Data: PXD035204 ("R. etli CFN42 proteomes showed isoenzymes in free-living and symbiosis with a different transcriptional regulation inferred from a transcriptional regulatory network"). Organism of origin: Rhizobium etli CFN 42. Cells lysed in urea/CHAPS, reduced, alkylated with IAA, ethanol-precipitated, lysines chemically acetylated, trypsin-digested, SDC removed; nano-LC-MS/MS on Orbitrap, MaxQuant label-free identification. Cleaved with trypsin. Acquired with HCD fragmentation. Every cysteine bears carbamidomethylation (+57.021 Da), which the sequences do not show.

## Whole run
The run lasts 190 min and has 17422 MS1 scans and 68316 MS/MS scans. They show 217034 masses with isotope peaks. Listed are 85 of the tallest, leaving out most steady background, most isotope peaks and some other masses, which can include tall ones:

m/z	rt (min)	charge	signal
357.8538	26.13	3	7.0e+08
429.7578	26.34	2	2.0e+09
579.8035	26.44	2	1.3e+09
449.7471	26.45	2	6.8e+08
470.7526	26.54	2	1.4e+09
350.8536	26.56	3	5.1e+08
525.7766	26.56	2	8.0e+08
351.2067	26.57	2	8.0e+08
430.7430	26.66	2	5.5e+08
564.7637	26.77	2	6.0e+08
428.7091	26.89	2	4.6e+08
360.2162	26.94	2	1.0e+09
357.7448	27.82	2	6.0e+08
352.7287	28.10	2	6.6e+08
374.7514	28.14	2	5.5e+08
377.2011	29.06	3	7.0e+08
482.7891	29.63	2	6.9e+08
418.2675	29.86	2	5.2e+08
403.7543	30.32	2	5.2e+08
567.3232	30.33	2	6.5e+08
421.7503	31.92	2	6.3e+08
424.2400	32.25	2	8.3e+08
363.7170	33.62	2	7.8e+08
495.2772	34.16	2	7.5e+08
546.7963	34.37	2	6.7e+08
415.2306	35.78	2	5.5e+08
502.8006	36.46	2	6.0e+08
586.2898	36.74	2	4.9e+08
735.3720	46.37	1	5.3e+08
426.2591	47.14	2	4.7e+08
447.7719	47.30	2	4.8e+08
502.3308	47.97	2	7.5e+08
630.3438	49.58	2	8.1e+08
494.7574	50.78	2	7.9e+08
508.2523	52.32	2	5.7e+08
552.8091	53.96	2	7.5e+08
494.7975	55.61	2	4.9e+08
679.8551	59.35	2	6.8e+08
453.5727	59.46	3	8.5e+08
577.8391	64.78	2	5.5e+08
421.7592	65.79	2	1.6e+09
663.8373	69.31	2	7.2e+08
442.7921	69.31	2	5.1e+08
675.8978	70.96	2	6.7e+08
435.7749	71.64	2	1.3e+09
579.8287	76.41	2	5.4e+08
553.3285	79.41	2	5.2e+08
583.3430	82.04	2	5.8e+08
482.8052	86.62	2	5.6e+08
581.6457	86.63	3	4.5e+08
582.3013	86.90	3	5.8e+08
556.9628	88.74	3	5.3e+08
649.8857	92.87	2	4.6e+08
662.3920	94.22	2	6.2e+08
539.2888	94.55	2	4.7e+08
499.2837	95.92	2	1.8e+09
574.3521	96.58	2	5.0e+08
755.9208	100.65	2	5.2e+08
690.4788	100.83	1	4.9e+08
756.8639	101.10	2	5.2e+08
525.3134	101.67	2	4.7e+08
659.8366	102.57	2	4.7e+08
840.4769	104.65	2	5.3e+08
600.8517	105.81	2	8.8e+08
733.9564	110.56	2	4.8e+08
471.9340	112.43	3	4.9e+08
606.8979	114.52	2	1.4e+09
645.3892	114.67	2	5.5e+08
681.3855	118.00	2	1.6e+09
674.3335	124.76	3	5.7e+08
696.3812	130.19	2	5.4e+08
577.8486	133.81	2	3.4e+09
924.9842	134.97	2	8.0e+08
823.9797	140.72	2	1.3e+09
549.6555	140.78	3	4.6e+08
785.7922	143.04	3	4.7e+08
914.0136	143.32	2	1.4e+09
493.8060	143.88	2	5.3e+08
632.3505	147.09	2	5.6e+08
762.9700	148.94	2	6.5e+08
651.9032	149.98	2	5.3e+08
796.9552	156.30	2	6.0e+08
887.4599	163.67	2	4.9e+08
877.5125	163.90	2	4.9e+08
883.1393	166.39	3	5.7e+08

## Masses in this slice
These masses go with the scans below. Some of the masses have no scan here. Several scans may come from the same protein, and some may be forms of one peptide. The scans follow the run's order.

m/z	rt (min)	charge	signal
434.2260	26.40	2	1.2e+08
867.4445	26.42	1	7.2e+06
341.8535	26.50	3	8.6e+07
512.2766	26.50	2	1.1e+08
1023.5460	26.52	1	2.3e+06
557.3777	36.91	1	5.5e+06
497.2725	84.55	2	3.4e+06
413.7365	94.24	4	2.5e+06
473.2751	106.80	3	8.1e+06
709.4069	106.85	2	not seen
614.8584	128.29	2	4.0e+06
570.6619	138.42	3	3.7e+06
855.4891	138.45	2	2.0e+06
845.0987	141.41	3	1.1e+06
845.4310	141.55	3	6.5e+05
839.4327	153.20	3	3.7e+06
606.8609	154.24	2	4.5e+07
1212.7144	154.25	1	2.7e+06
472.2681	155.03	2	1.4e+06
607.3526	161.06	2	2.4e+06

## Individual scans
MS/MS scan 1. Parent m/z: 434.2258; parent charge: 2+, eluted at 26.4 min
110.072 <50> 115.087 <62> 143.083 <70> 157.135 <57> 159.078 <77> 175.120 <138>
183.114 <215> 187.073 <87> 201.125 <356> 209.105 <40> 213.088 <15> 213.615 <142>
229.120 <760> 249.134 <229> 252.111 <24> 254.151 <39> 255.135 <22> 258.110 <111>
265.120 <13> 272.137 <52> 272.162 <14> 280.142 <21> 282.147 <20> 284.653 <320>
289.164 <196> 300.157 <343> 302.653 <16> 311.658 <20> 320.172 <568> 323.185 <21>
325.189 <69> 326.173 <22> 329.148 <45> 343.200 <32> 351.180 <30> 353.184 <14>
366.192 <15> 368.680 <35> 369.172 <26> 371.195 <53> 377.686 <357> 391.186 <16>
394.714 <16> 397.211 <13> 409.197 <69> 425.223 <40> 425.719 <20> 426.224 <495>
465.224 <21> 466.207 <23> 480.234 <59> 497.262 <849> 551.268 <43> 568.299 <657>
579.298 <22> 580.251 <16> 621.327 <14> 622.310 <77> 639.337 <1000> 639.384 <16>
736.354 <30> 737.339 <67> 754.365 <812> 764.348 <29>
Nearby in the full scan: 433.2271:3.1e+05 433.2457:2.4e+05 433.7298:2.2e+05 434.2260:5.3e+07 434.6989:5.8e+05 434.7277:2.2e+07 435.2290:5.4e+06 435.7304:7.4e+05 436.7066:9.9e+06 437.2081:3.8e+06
Fragment matches:
175.120 → y1 +R
289.164 → y2 +N
426.224 → y3 +H
497.262 → y4 +A
249.134 → y4^2
568.299 → y5 +A
284.653 → y5^2
639.337 → y6 +A
320.172 → y6^2
754.365 → y7 +D
377.686 → y7^2
229.120 → b2 +LD
300.157 → b3 +A
371.195 → b4 +A
579.298 → b6 +AH
272.137 → y2-17
409.197 → y3-17
480.234 → y4-17
551.268 → y5-17
622.310 → y6-17
311.658 → y6-17^2
736.354 → y7-18
737.339 → y7-17
368.680 → y7-18^2
369.172 → y7-17^2
282.147 → b3-18
353.184 → b4-18
201.125 → a2
272.162 → a3
343.200 → a4
425.223 → precursor-18^2
425.719 → precursor-17^2
115.087 → int(AA-28)
143.083 → int(AA)
159.078 → int(DA-28)
187.073 → int(DA)
209.105 → int(AH)
252.111 → int(HN)
258.110 → int(DAA)
280.142 → int(AAH)
329.148 → int(DAAA)
351.180 → int(AAAH)
110.072 → imm. H
Interpretation: LDAAAHNR
Match confidence: 0.99

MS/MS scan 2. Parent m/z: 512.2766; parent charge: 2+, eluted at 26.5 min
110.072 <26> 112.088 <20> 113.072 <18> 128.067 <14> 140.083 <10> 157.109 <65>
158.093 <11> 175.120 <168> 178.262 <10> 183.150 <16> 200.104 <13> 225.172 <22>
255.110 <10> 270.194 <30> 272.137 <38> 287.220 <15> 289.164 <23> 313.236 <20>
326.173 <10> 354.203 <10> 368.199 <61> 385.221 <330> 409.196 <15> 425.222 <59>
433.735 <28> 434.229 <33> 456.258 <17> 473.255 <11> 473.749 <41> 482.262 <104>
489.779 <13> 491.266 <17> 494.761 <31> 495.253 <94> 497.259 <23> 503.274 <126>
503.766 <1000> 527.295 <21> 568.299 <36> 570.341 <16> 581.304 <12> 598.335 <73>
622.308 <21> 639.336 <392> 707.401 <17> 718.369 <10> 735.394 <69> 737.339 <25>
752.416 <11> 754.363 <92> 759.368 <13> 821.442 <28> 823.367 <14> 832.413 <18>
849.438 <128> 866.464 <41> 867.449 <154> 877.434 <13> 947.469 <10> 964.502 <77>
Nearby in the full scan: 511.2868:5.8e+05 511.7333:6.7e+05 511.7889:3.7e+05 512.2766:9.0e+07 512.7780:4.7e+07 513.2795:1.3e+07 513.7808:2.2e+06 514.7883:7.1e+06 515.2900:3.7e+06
Relative to scan 1, the neutral mass is about 156.10 Da heavier. The peaks in common include scan 1's y1, y2, y4, y5, y6 and y7. Shifted by that mass: scan 1's b2 to 385.221 (b3 here), b3 to 456.258 (b4 here), b4 to 527.295 (b5 here), b6 to 735.394 (b7 here).
Fragment matches:
175.120 → y1 +R
289.164 → y2 +N
497.259 → y4 +AH
568.299 → y5 +A
639.336 → y6 +A
754.363 → y7 +D
867.449 → y8 +L
434.229 → y8^2
270.194 → b2 +RL
385.221 → b3 +D
456.258 → b4 +A
527.295 → b5 +A
598.335 → b6 +A
735.394 → b7 +H
368.199 → b7^2
849.438 → b8 +N
425.222 → b8^2
157.109 → y1-18
158.093 → y1-17
272.137 → y2-17
409.196 → y3-17
622.308 → y6-17
737.339 → y7-17
581.304 → b6-17
718.369 → b7-17
832.413 → b8-17
570.341 → a6
707.401 → a7
821.442 → a8
503.274 → precursor-18^2
503.766 → precursor-17^2
110.072 → imm. H
112.088 → imm. R-17
Interpretation: RLDAAAHNR
Match confidence: 0.99

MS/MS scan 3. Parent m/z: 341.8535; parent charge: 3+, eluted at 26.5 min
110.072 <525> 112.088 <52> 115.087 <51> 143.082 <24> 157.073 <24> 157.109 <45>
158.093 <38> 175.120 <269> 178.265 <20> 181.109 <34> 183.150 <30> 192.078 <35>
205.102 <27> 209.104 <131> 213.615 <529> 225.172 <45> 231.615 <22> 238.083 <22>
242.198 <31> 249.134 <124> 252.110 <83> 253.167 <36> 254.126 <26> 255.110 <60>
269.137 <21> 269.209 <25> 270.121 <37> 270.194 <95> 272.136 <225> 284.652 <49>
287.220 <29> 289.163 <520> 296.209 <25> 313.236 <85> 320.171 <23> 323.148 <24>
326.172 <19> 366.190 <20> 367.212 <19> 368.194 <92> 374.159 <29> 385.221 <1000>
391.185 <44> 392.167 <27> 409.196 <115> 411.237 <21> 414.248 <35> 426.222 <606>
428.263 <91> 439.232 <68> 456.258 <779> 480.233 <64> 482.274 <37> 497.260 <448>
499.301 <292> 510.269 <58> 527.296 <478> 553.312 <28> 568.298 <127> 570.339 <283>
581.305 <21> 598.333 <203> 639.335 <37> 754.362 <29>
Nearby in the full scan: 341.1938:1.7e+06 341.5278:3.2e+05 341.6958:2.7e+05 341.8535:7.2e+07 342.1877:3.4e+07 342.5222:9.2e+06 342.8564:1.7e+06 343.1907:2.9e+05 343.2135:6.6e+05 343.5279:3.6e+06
The same neutral mass as scan 2, in a different charge state and at about the same time. Shared peaks include that scan's b5, b6, y1, y2, y4, y5, y6 and y7.
Fragment matches:
175.120 → y1 +R
289.163 → y2 +N
426.222 → y3 +H
213.615 → y3^2
497.260 → y4 +A
249.134 → y4^2
568.298 → y5 +A
284.652 → y5^2
639.335 → y6 +A
320.171 → y6^2
754.362 → y7 +D
270.194 → b2 +RL
385.221 → b3 +D
456.258 → b4 +A
527.296 → b5 +A
598.333 → b6 +A
157.109 → y1-18
158.093 → y1-17
272.136 → y2-17
409.196 → y3-17
205.102 → y3-17^2
480.233 → y4-17
253.167 → b2-17
367.212 → b3-18
439.232 → b4-17
510.269 → b5-17
581.305 → b6-17
242.198 → a2
428.263 → a4
499.301 → a5
570.339 → a6
115.087 → int(AA-28)
143.082 → int(AA)
181.109 → int(AH-28)
209.104 → int(AH)
252.110 → int(HN)
323.148 → int(AHN)
110.072 → imm. H
112.088 → imm. R-17
Interpretation: RLDAAAHNR
Match confidence: 0.99

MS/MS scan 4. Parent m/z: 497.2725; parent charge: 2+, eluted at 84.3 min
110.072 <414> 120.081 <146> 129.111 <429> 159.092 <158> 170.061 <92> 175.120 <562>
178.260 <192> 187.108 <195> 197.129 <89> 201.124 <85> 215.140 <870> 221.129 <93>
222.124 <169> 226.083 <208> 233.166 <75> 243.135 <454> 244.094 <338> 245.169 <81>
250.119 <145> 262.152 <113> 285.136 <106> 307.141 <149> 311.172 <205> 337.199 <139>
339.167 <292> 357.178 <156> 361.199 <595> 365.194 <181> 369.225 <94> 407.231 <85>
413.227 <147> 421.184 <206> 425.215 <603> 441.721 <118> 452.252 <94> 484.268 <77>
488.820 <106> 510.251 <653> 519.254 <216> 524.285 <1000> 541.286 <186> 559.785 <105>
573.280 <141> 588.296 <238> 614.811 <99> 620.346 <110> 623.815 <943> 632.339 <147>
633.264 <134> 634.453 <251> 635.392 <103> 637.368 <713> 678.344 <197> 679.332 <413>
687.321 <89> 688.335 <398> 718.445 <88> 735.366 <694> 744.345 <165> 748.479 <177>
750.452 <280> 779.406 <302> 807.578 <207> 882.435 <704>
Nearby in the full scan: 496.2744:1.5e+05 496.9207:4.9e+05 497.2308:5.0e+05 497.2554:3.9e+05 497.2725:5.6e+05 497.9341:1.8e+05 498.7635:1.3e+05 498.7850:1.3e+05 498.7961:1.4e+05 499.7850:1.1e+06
Fragment matches:
175.120 → y1 +R
262.152 → y2 +S
425.215 → y3 +Y
524.285 → y4 +V
637.368 → y5 +L
750.452 → y6 +L
244.094 → b2 +EN
357.178 → b3 +L
620.346 → y5-17
226.083 → b2-18
339.167 → b3-18
452.252 → b4-18
Interpretation: ENLLVYSR
Match confidence: 0.99

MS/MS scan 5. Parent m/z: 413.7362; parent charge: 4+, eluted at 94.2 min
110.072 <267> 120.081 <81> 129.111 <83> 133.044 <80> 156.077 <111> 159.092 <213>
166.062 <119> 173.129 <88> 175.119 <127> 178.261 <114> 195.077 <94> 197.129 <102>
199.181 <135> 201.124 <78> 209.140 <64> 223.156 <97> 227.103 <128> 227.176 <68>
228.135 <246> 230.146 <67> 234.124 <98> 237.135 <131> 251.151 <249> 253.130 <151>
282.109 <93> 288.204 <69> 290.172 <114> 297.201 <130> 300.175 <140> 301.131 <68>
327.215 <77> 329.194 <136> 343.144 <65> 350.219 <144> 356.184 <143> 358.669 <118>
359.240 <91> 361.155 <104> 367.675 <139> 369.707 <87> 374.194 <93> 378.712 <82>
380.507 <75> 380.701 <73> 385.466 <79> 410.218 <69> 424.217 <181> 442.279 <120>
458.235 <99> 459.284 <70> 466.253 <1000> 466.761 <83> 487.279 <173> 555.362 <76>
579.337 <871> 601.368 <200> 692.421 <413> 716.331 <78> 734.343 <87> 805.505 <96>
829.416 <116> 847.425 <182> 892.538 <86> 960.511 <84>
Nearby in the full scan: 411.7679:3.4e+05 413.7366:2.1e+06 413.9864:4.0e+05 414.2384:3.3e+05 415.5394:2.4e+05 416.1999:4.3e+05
Fragment matches:
156.077 → y1 +H
253.130 → y2 +P
466.253 → y4 +GR
579.337 → y5 +L
290.172 → y5^2
692.421 → y6 +L
805.505 → y7 +L
892.538 → y8 +S
385.466 → y13^4
251.151 → b2 +LH
350.219 → b3 +V
487.279 → b4 +H
380.701 → b6^2 +IC
847.425 → b7 +S
424.217 → b7^2
960.511 → b8 +L
829.416 → b7-18
223.156 → a2
459.284 → a4
173.129 → int(SL-28)
199.181 → int(LL-28)
201.124 → int(SL)
209.140 → int(HV-28)
227.176 → int(LL)
237.135 → int(HV)
327.215 → int(LGR)
343.144 → int(ICS-18)
361.155 → int(ICS)
374.194 → int(HVH)
110.072 → imm. H
133.044 → imm. C(cam)
Interpretation: LHVHICSLLLGRPH
Match confidence: 0.99

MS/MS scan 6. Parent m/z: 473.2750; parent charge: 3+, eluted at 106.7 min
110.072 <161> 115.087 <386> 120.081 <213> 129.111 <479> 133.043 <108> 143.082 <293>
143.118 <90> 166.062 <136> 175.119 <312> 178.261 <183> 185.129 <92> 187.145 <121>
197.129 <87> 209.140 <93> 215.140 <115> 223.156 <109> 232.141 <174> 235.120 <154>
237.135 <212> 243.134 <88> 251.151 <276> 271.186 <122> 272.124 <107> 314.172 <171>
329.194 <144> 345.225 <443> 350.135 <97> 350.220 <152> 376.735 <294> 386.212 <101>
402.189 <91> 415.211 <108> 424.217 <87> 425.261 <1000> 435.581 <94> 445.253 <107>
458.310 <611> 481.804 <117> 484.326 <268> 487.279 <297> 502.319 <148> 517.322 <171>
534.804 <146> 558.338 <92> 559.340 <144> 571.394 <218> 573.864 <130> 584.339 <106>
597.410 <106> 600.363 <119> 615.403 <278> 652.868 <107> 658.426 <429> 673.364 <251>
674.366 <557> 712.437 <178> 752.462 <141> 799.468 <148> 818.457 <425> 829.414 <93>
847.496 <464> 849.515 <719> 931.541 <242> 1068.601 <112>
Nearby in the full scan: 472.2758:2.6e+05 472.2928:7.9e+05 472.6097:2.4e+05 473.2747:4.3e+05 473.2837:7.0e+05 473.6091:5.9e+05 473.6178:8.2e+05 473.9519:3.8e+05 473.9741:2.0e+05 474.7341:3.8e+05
Against scan 5, this peptide measures about 234.11 Da lighter. The peaks in common include that scan's b2, b3, b4 and b7^2. Shifted by that mass: that scan's y4 to 232.141 (y2 here), y5 to 345.225 (y3 here), y6 to 458.310 (y4 here), y7 to 571.394 (y5 here), y8 to 658.426 (y6 here).
Fragment matches:
175.119 → y1 +R
232.141 → y2 +G
345.225 → y3 +L
458.310 → y4 +L
571.394 → y5 +L
658.426 → y6 +S
818.457 → y7 +C
931.541 → y8 +I
1068.601 → y9 +H
534.804 → y9^2
584.339 → y10^2 +V
652.868 → y11^2 +H
435.581 → y11^3
251.151 → b2 +LH
350.220 → b3 +V
487.279 → b4 +H
600.363 → b5 +I
424.217 → b7^2 +CS
829.414 → b7-18
415.211 → b7-18^2
223.156 → a2
110.072 → imm. H
133.043 → imm. C(cam)
Interpretation: LHVHICSLLLGR
Match confidence: 0.99

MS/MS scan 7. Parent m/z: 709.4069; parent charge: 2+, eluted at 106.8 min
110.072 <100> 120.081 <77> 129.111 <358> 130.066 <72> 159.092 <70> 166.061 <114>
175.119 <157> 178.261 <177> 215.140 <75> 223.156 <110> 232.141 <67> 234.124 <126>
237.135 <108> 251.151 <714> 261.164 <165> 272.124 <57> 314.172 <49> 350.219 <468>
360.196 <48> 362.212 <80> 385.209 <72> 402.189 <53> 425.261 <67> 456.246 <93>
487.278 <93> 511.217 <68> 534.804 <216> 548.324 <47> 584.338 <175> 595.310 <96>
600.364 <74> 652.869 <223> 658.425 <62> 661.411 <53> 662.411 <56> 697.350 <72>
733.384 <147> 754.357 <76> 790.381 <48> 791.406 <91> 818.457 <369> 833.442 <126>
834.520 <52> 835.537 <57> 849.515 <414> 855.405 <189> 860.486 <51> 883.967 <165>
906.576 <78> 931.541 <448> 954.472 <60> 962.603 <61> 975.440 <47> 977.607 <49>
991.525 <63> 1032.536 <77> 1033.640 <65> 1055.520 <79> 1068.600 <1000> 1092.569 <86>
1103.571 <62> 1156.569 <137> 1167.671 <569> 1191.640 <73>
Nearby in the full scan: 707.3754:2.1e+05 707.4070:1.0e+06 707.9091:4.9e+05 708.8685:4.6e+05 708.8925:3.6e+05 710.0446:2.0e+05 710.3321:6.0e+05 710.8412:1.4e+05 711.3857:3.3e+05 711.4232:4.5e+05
Same neutral mass as scan 6, at another charge and at about the same time. Recurring here: scan 6's y2, y6, y7, y8, y9, y9^2, y10^2 and y11^2.
Fragment matches:
175.119 → y1 +R
232.141 → y2 +G
658.425 → y6
818.457 → y7 +C
931.541 → y8 +I
1068.600 → y9 +H
534.804 → y9^2
1167.671 → y10 +V
584.338 → y10^2
652.869 → y11^2 +H
251.151 → b2 +LH
350.219 → b3 +V
487.278 → b4 +H
600.364 → b5 +I
223.156 → a2
237.135 → int(HV)
110.072 → imm. H
Interpretation: LHVHICSLLLGR
Match confidence: 0.99

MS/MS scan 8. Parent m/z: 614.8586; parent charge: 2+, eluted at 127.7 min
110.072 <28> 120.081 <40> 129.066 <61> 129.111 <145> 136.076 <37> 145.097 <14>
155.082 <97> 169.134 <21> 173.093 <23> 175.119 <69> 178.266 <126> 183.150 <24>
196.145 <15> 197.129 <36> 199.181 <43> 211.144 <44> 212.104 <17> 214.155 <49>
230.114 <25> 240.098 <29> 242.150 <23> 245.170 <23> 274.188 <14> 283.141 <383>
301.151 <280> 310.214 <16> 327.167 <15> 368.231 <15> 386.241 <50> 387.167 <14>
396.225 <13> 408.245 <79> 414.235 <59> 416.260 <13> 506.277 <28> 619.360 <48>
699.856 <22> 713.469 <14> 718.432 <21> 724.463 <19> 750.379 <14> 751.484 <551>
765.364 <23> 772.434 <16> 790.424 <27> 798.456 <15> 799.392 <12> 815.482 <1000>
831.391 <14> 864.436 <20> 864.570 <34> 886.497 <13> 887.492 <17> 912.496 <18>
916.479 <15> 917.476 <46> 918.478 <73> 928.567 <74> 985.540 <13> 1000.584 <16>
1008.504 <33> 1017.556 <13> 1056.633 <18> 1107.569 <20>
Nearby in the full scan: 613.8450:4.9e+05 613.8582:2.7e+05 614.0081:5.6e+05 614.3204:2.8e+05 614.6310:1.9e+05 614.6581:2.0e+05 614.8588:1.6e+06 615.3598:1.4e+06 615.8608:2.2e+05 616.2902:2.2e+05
Fragment matches:
175.119 → y1 +R
506.277 → y4 +AM(ox)L
619.360 → y5 +L
718.432 → y6 +V
815.482 → y7 +P
408.245 → y7^2
928.567 → y8 +I
1056.633 → y9 +Q
173.093 → b2 +AT
301.151 → b3 +Q
414.235 → b4 +I
751.484 → y7-64
798.456 → y7-17
864.570 → y8-64
155.082 → b2-18
283.141 → b3-18
396.225 → b4-18
145.097 → a2
386.241 → a4
169.134 → int(PV-28)
183.150 → int(IP-28)
197.129 → int(PV)
211.144 → int(IP)
212.104 → int(TQ-18)
214.155 → int(QI-28)
230.114 → int(TQ)
242.150 → int(QI)
310.214 → int(IPV)
Interpretation: ATQIPVLAM(ox)LR
Match confidence: 0.99

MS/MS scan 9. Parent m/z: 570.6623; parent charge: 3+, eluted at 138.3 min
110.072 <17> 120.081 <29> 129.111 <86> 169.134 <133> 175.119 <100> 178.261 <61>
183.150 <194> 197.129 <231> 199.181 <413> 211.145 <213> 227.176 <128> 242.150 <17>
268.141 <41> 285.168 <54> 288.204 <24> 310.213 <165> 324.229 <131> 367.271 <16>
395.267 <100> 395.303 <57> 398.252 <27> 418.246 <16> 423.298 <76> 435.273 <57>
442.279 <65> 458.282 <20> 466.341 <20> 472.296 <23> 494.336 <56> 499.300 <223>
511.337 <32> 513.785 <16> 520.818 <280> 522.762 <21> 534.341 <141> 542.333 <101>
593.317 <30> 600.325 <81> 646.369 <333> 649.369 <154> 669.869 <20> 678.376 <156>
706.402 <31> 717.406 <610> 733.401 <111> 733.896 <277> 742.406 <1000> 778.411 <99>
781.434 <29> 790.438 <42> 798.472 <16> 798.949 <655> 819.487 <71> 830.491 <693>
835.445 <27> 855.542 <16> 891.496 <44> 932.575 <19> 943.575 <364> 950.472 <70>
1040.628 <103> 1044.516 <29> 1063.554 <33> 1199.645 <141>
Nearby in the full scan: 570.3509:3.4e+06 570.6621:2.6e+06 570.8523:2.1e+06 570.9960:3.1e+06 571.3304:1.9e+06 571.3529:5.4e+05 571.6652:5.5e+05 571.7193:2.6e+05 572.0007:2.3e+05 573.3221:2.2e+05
Fragment matches:
175.119 → y1 +R
288.204 → y2 +L
435.273 → y3 +F
534.341 → y4 +V
649.369 → y5 +D
778.411 → y6 +E
891.496 → y7 +L
1199.645 → y10 +PPN
600.325 → y10^2
678.376 → y11^2 +R
742.406 → y12^2 +Q
798.949 → y13^2 +L
227.176 → b2 +IL
511.337 → b4 +QR
819.487 → b7 +PPN
932.575 → b8 +L
418.246 → y3-17
669.869 → y11-17^2
733.401 → y12-18^2
733.896 → y12-17^2
790.438 → y13-17^2
199.181 → a2
242.150 → int(LQ)
285.168 → int(QR)
398.252 → int(LQR)
120.081 → imm. F
Interpretation: ILQRPPNLEDVFLR
Match confidence: 0.65
Could also be: LLQRPPNLEDVFLR [0.35]
The sequence fits with Ile and with Leu.

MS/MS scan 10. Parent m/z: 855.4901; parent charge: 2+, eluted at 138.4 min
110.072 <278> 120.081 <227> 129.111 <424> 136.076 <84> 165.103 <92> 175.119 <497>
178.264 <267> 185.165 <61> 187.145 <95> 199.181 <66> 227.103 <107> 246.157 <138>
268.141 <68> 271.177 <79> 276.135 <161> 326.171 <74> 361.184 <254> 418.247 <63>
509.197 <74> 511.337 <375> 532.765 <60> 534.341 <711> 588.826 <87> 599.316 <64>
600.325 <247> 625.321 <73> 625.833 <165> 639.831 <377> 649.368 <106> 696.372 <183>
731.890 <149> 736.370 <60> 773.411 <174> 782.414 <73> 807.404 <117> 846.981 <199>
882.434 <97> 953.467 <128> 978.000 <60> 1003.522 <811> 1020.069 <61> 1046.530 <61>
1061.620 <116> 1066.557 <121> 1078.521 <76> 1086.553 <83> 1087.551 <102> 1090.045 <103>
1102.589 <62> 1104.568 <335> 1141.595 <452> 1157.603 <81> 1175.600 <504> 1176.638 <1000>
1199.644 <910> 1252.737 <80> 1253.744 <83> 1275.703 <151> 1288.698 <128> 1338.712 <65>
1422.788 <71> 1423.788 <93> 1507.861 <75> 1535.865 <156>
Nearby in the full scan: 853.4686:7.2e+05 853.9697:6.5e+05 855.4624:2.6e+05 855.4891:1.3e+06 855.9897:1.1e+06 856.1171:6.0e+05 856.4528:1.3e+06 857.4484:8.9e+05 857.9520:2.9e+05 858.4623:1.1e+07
Fragment matches:
175.119 → y1 +R
534.341 → y4 +VFL
649.368 → y5 +D
1102.589 → y9
1199.644 → y10 +P
600.325 → y10^2
511.337 → b4
1061.620 → b9
1176.638 → b10 +D
588.826 → b10^2
1275.703 → b11 +V
1422.788 → b12 +F
1535.865 → b13 +L
271.177 → y2-17
418.247 → y3-17
1338.712 → y11-17
199.181 → a2
1507.861 → a13
846.981 → precursor-17^2
120.081 → imm. F
1423.788 → b12 isotope
Interpretation: ILQRPPNLEDVFLR
Match confidence: 0.65
Could also be: LLQRPPNLEDVFLR [0.35]
The sequence fits with Ile and with Leu.

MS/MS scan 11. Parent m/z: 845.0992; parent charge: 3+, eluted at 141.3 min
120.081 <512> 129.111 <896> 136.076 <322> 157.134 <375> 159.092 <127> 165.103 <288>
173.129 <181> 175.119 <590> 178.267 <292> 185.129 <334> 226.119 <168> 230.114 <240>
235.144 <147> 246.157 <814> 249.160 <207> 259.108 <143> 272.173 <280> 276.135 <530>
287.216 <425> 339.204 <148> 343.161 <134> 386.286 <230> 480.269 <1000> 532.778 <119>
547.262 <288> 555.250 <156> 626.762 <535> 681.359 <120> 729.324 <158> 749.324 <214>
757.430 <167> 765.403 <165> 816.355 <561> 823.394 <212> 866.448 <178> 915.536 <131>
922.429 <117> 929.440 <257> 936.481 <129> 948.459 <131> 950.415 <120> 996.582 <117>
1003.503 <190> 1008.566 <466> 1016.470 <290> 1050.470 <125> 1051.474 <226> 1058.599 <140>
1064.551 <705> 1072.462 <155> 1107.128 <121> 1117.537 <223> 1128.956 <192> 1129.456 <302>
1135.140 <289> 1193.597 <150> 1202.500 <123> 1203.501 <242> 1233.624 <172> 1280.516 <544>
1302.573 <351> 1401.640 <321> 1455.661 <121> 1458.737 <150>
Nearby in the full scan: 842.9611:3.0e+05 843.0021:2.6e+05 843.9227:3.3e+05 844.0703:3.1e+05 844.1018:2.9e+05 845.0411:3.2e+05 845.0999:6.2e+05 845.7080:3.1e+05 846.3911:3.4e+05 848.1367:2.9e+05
Fragment matches:
175.119 → y1 +R
246.157 → y2 +A
480.269 → y4 +PH
765.403 → y7 +GLD
866.448 → y8 +T
1064.551 → y10 +PT
532.778 → y10^2
1193.597 → y11 +E
1455.661 → y13 +M(ox)D
1003.503 → y18^2
185.129 → b2 +AL
157.134 → a2
339.204 → int(PQL)
343.161 → int(IND)
Interpretation: ALINDPQLLVM(ox)DEPTTGLDPHAR at M+1
Match confidence: 0.90

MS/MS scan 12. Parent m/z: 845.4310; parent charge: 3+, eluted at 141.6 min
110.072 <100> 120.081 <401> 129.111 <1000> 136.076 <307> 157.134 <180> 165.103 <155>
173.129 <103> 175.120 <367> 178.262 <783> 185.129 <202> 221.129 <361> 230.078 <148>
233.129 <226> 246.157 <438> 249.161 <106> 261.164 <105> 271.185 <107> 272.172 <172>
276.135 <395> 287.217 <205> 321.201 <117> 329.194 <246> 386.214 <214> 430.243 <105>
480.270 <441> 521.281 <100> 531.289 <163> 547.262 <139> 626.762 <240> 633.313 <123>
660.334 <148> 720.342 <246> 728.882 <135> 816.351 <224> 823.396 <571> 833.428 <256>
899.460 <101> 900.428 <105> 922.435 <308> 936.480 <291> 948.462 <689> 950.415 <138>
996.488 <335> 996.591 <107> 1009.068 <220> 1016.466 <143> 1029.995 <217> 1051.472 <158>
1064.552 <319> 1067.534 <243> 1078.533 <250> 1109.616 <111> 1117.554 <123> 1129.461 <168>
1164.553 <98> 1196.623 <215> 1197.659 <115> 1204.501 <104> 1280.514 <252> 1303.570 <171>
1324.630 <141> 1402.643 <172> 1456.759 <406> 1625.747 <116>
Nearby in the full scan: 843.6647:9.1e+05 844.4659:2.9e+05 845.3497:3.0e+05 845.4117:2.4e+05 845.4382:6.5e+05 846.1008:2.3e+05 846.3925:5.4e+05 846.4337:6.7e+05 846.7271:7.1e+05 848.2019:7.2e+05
Fragment matches:
175.120 → y1 +R
246.157 → y2 +A
480.270 → y4 +PH
1064.552 → y10
185.129 → b2 +AL
157.134 → a2
110.072 → imm. H
Interpretation: ALINDPQLLVM(ox)DEPTTGLDPHAR at M+2
Match confidence: 0.45
Could also be: SGMQRTSGQM(ox)PTNRLCLLGRPR at M+2 [0.10]; ALIN(deam)DPQLLVM(ox)DEPTTGLDPHAR at M+1 [0.05]

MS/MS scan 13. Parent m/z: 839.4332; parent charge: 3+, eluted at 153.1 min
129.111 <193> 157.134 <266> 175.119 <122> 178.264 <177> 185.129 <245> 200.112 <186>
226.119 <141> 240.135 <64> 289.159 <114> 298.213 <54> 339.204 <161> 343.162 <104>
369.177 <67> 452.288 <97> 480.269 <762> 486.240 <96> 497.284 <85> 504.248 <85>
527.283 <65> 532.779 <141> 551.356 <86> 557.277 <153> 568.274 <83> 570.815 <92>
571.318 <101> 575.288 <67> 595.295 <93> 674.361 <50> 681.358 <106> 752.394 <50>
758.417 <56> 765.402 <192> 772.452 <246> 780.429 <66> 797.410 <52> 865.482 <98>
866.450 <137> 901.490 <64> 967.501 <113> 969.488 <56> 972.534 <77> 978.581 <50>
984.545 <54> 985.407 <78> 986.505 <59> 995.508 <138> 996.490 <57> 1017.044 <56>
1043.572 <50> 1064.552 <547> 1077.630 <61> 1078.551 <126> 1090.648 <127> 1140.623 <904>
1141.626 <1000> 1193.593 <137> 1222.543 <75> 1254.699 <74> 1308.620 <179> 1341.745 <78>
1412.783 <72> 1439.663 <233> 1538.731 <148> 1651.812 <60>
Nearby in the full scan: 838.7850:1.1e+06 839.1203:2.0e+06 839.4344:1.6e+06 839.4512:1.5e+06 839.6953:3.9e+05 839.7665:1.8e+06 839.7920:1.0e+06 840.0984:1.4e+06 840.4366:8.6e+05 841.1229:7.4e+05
Fragment matches:
175.119 → y1 +R
480.269 → y4 +PHA
595.295 → y5 +D
765.402 → y7 +GL
866.450 → y8 +T
967.501 → y9 +T
1064.552 → y10 +P
532.779 → y10^2
1193.593 → y11 +E
1308.620 → y12 +D
1439.663 → y13 +M
1538.731 → y14 +V
1651.812 → y15 +L
995.508 → y18^2 +PQL
185.129 → b2 +AL
298.213 → b3 +I
527.283 → b5 +ND
752.394 → b7 +PQ
865.482 → b8 +L
1077.630 → b10 +LV
986.505 → y18-18^2
157.134 → a2
226.119 → int(PQ)
339.204 → int(PQL)
343.162 → int(IND)
452.288 → int(PQLL)
551.356 → int(PQLLV)
Interpretation: ALINDPQLLVMDEPTTGLDPHAR
Match confidence: 0.99

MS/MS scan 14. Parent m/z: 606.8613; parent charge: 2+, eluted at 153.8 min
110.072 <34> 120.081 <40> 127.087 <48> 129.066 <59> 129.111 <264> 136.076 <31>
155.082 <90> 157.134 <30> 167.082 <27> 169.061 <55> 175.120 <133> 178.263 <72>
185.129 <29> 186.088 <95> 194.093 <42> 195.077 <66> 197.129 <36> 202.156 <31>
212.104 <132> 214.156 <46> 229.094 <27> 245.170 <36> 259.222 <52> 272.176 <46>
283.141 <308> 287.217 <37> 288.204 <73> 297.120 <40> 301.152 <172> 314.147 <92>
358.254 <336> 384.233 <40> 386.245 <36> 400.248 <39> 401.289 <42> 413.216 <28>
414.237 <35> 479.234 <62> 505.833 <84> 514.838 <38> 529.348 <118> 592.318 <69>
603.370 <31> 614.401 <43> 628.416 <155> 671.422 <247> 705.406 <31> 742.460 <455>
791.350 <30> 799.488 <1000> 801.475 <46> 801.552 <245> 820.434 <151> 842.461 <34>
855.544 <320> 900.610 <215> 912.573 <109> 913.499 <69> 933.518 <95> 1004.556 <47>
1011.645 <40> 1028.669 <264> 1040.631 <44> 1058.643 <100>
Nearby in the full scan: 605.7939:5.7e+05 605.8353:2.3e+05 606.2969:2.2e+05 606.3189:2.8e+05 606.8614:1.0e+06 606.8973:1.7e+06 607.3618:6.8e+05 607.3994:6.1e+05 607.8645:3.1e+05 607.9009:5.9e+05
Compared with scan 8, this peptide measures about 15.99 Da lighter. The peaks in common include that scan's b3, b4 and y1. Moved by the same mass, divided by the ion's charge: scan 8's y5 to 603.370, y7 to 799.488, y7^2 to 400.248, y8 to 912.573, y9 to 1040.631.
Fragment matches:
175.120 → y1 +R
288.204 → y2 +L
603.370 → y5 +LAM
799.488 → y7 +PV
400.248 → y7^2
912.573 → y8 +I
1040.631 → y9 +Q
301.152 → b3 +ATQ
414.237 → b4 +I
155.082 → b2-18
283.141 → b3-18
Interpretation: ATQIPVLAMLR
Match confidence: 0.99

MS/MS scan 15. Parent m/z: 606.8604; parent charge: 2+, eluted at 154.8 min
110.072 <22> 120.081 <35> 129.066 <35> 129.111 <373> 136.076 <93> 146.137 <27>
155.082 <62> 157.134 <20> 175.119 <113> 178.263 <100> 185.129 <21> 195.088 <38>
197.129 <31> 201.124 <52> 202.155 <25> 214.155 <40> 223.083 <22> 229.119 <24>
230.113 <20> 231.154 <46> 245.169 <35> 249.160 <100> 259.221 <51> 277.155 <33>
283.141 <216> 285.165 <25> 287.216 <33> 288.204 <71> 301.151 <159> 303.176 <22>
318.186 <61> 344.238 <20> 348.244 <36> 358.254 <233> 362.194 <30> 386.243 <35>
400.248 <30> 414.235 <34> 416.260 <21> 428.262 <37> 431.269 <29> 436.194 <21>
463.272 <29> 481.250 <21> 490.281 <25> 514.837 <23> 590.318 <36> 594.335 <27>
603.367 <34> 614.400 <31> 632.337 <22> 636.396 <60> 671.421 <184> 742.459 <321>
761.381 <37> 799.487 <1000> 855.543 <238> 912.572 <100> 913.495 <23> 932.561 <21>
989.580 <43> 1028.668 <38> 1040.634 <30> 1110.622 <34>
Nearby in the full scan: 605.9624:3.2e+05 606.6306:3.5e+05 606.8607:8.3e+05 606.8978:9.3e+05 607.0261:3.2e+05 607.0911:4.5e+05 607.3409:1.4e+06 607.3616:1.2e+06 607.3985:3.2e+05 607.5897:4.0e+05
Same precursor as scan 14. Recurring here: that scan's b4, y1, y2, y5, y7, y7^2, y8 and y9.
Fragment matches:
175.119 → y1 +R
288.204 → y2 +L
490.281 → y4 +AM
603.367 → y5 +L
799.487 → y7 +PV
400.248 → y7^2
912.572 → y8 +I
1040.634 → y9 +Q
301.151 → b3 +ATQ
414.235 → b4 +I
155.082 → b2-18
283.141 → b3-18
386.243 → a4
Interpretation: ATQIPVLAMLR
Match confidence: 0.99

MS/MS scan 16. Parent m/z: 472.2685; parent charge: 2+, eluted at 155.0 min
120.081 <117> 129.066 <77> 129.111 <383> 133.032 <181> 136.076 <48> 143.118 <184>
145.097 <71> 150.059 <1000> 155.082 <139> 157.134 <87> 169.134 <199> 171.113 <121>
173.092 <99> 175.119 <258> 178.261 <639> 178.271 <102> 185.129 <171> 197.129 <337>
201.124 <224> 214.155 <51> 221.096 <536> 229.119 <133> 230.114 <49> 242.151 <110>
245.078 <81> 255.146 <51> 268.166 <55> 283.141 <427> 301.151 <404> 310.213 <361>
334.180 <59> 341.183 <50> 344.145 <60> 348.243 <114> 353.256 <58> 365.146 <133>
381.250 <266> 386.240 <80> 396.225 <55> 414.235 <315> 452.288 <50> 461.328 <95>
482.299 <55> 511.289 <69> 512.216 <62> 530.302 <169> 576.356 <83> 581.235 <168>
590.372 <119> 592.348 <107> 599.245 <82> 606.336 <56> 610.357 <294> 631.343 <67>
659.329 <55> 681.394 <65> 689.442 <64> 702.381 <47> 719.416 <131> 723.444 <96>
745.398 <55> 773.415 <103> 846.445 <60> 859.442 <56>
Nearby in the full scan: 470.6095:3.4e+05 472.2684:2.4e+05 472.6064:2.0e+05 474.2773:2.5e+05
Relative to scan 15, the neutral mass is about 269.18 Da lighter. Recurring here: that scan's b3 and b4. Moved by the same mass: scan 15's y4 to 221.096 (y2 here), y5 to 334.180 (y3 here), y7 to 530.302 (y5 here).
Fragment matches:
150.059 → y1 +M
221.096 → y2 +A
334.180 → y3 +L
530.302 → y5 +PV
173.092 → b2 +AT
301.151 → b3 +Q
414.235 → b4 +I
511.289 → b5 +P
610.357 → b6 +V
723.444 → b7 +L
155.082 → b2-18
283.141 → b3-18
396.225 → b4-18
592.348 → b6-18
145.097 → a2
386.240 → a4
310.213 → int(IPV)
381.250 → int(PVLA)
Interpretation: ATQIPVLAM
Match confidence: 0.99

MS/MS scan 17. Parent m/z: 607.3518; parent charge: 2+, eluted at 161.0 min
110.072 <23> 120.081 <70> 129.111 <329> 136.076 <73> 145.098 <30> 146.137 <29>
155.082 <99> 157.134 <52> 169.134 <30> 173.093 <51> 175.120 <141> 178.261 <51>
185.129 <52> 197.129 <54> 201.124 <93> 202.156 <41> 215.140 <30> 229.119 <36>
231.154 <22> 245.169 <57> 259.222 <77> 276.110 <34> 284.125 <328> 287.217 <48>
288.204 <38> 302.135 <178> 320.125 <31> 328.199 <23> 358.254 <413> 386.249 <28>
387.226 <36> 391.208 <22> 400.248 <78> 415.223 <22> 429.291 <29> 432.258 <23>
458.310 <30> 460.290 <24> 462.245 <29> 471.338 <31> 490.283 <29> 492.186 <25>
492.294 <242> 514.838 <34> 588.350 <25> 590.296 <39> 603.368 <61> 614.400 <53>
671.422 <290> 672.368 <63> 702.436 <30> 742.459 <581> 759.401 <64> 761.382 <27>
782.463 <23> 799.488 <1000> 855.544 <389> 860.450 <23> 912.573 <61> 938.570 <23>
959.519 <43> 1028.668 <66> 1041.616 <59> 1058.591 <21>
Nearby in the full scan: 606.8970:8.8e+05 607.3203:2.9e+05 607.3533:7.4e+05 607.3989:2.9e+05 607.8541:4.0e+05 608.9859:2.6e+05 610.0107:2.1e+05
Compared with scan 14, the neutral mass is about 0.98 Da heavier. Shared peaks include scan 14's y1, y2, y5, y7, y7^2 and y8. Moved by the same mass: that scan's b3 to 302.135, b4 to 415.223, y9 to 1041.616.
Fragment matches:
175.120 → y1 +R
288.204 → y2 +L
490.283 → y4 +AM
603.368 → y5 +L
702.436 → y6 +V
799.488 → y7 +P
400.248 → y7^2
912.573 → y8 +I
1041.616 → y9 +Q(deam)
173.093 → b2 +AT
302.135 → b3 +Q(deam)
415.223 → b4 +I
782.463 → y7-17
155.082 → b2-18
284.125 → b3-18
145.098 → a2
387.226 → a4
Interpretation: ATQ(deam)IPVLAMLR
Match confidence: 0.99

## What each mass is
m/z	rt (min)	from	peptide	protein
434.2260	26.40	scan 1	LDAAAHNR	pssK
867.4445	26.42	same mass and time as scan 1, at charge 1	LDAAAHNR	pssK
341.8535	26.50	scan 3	RLDAAAHNR	pssK
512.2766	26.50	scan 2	RLDAAAHNR	pssK
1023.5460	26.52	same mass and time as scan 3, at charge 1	RLDAAAHNR	pssK
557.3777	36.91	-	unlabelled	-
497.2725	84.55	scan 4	ENLLVYSR	nodI
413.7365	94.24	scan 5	LHVHICSLLLGRPH	pssK
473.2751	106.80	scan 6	LHVHICSLLLGR	pssK
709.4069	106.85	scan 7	LHVHICSLLLGR	pssK
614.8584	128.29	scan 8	ATQIPVLAM(ox)LR	pssK
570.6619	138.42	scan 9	ILQRPPNLEDVFLR (I or L uncertain)	nodI
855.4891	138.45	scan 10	ILQRPPNLEDVFLR (I or L uncertain)	nodI
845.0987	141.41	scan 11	ALINDPQLLVM(ox)DEPTTGLDPHAR at M+1	nodI
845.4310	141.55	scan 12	ALINDPQLLVM(ox)DEPTTGLDPHAR at M+2 (only a guess)	nodI, if the peptide is right
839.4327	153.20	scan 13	ALINDPQLLVMDEPTTGLDPHAR	nodI
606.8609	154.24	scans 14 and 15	ATQIPVLAMLR	pssK
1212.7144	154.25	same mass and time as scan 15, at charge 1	ATQIPVLAMLR	pssK
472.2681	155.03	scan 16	ATQIPVLAM	pssK
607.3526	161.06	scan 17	ATQ(deam)IPVLAMLR	pssK

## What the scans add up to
- Scans 1, 2, 3, 5, 6, 7, 8, 14, 15, 16 and 17: 6 peptides of Exopolysaccharide polymerization protein (pssK, Q2K5A5). These scans cover residues 183-193, 247-255 and 274-287 of its 343 residues.
- Scans 4, 9, 10, 11 and 13: 3 peptides of Nod factor export ATP-binding protein I (nodI, Q8KLG1). These scans cover residues 109-116, 162-184 and 295-308 of its 316 residues. Scan 12 may belong here too.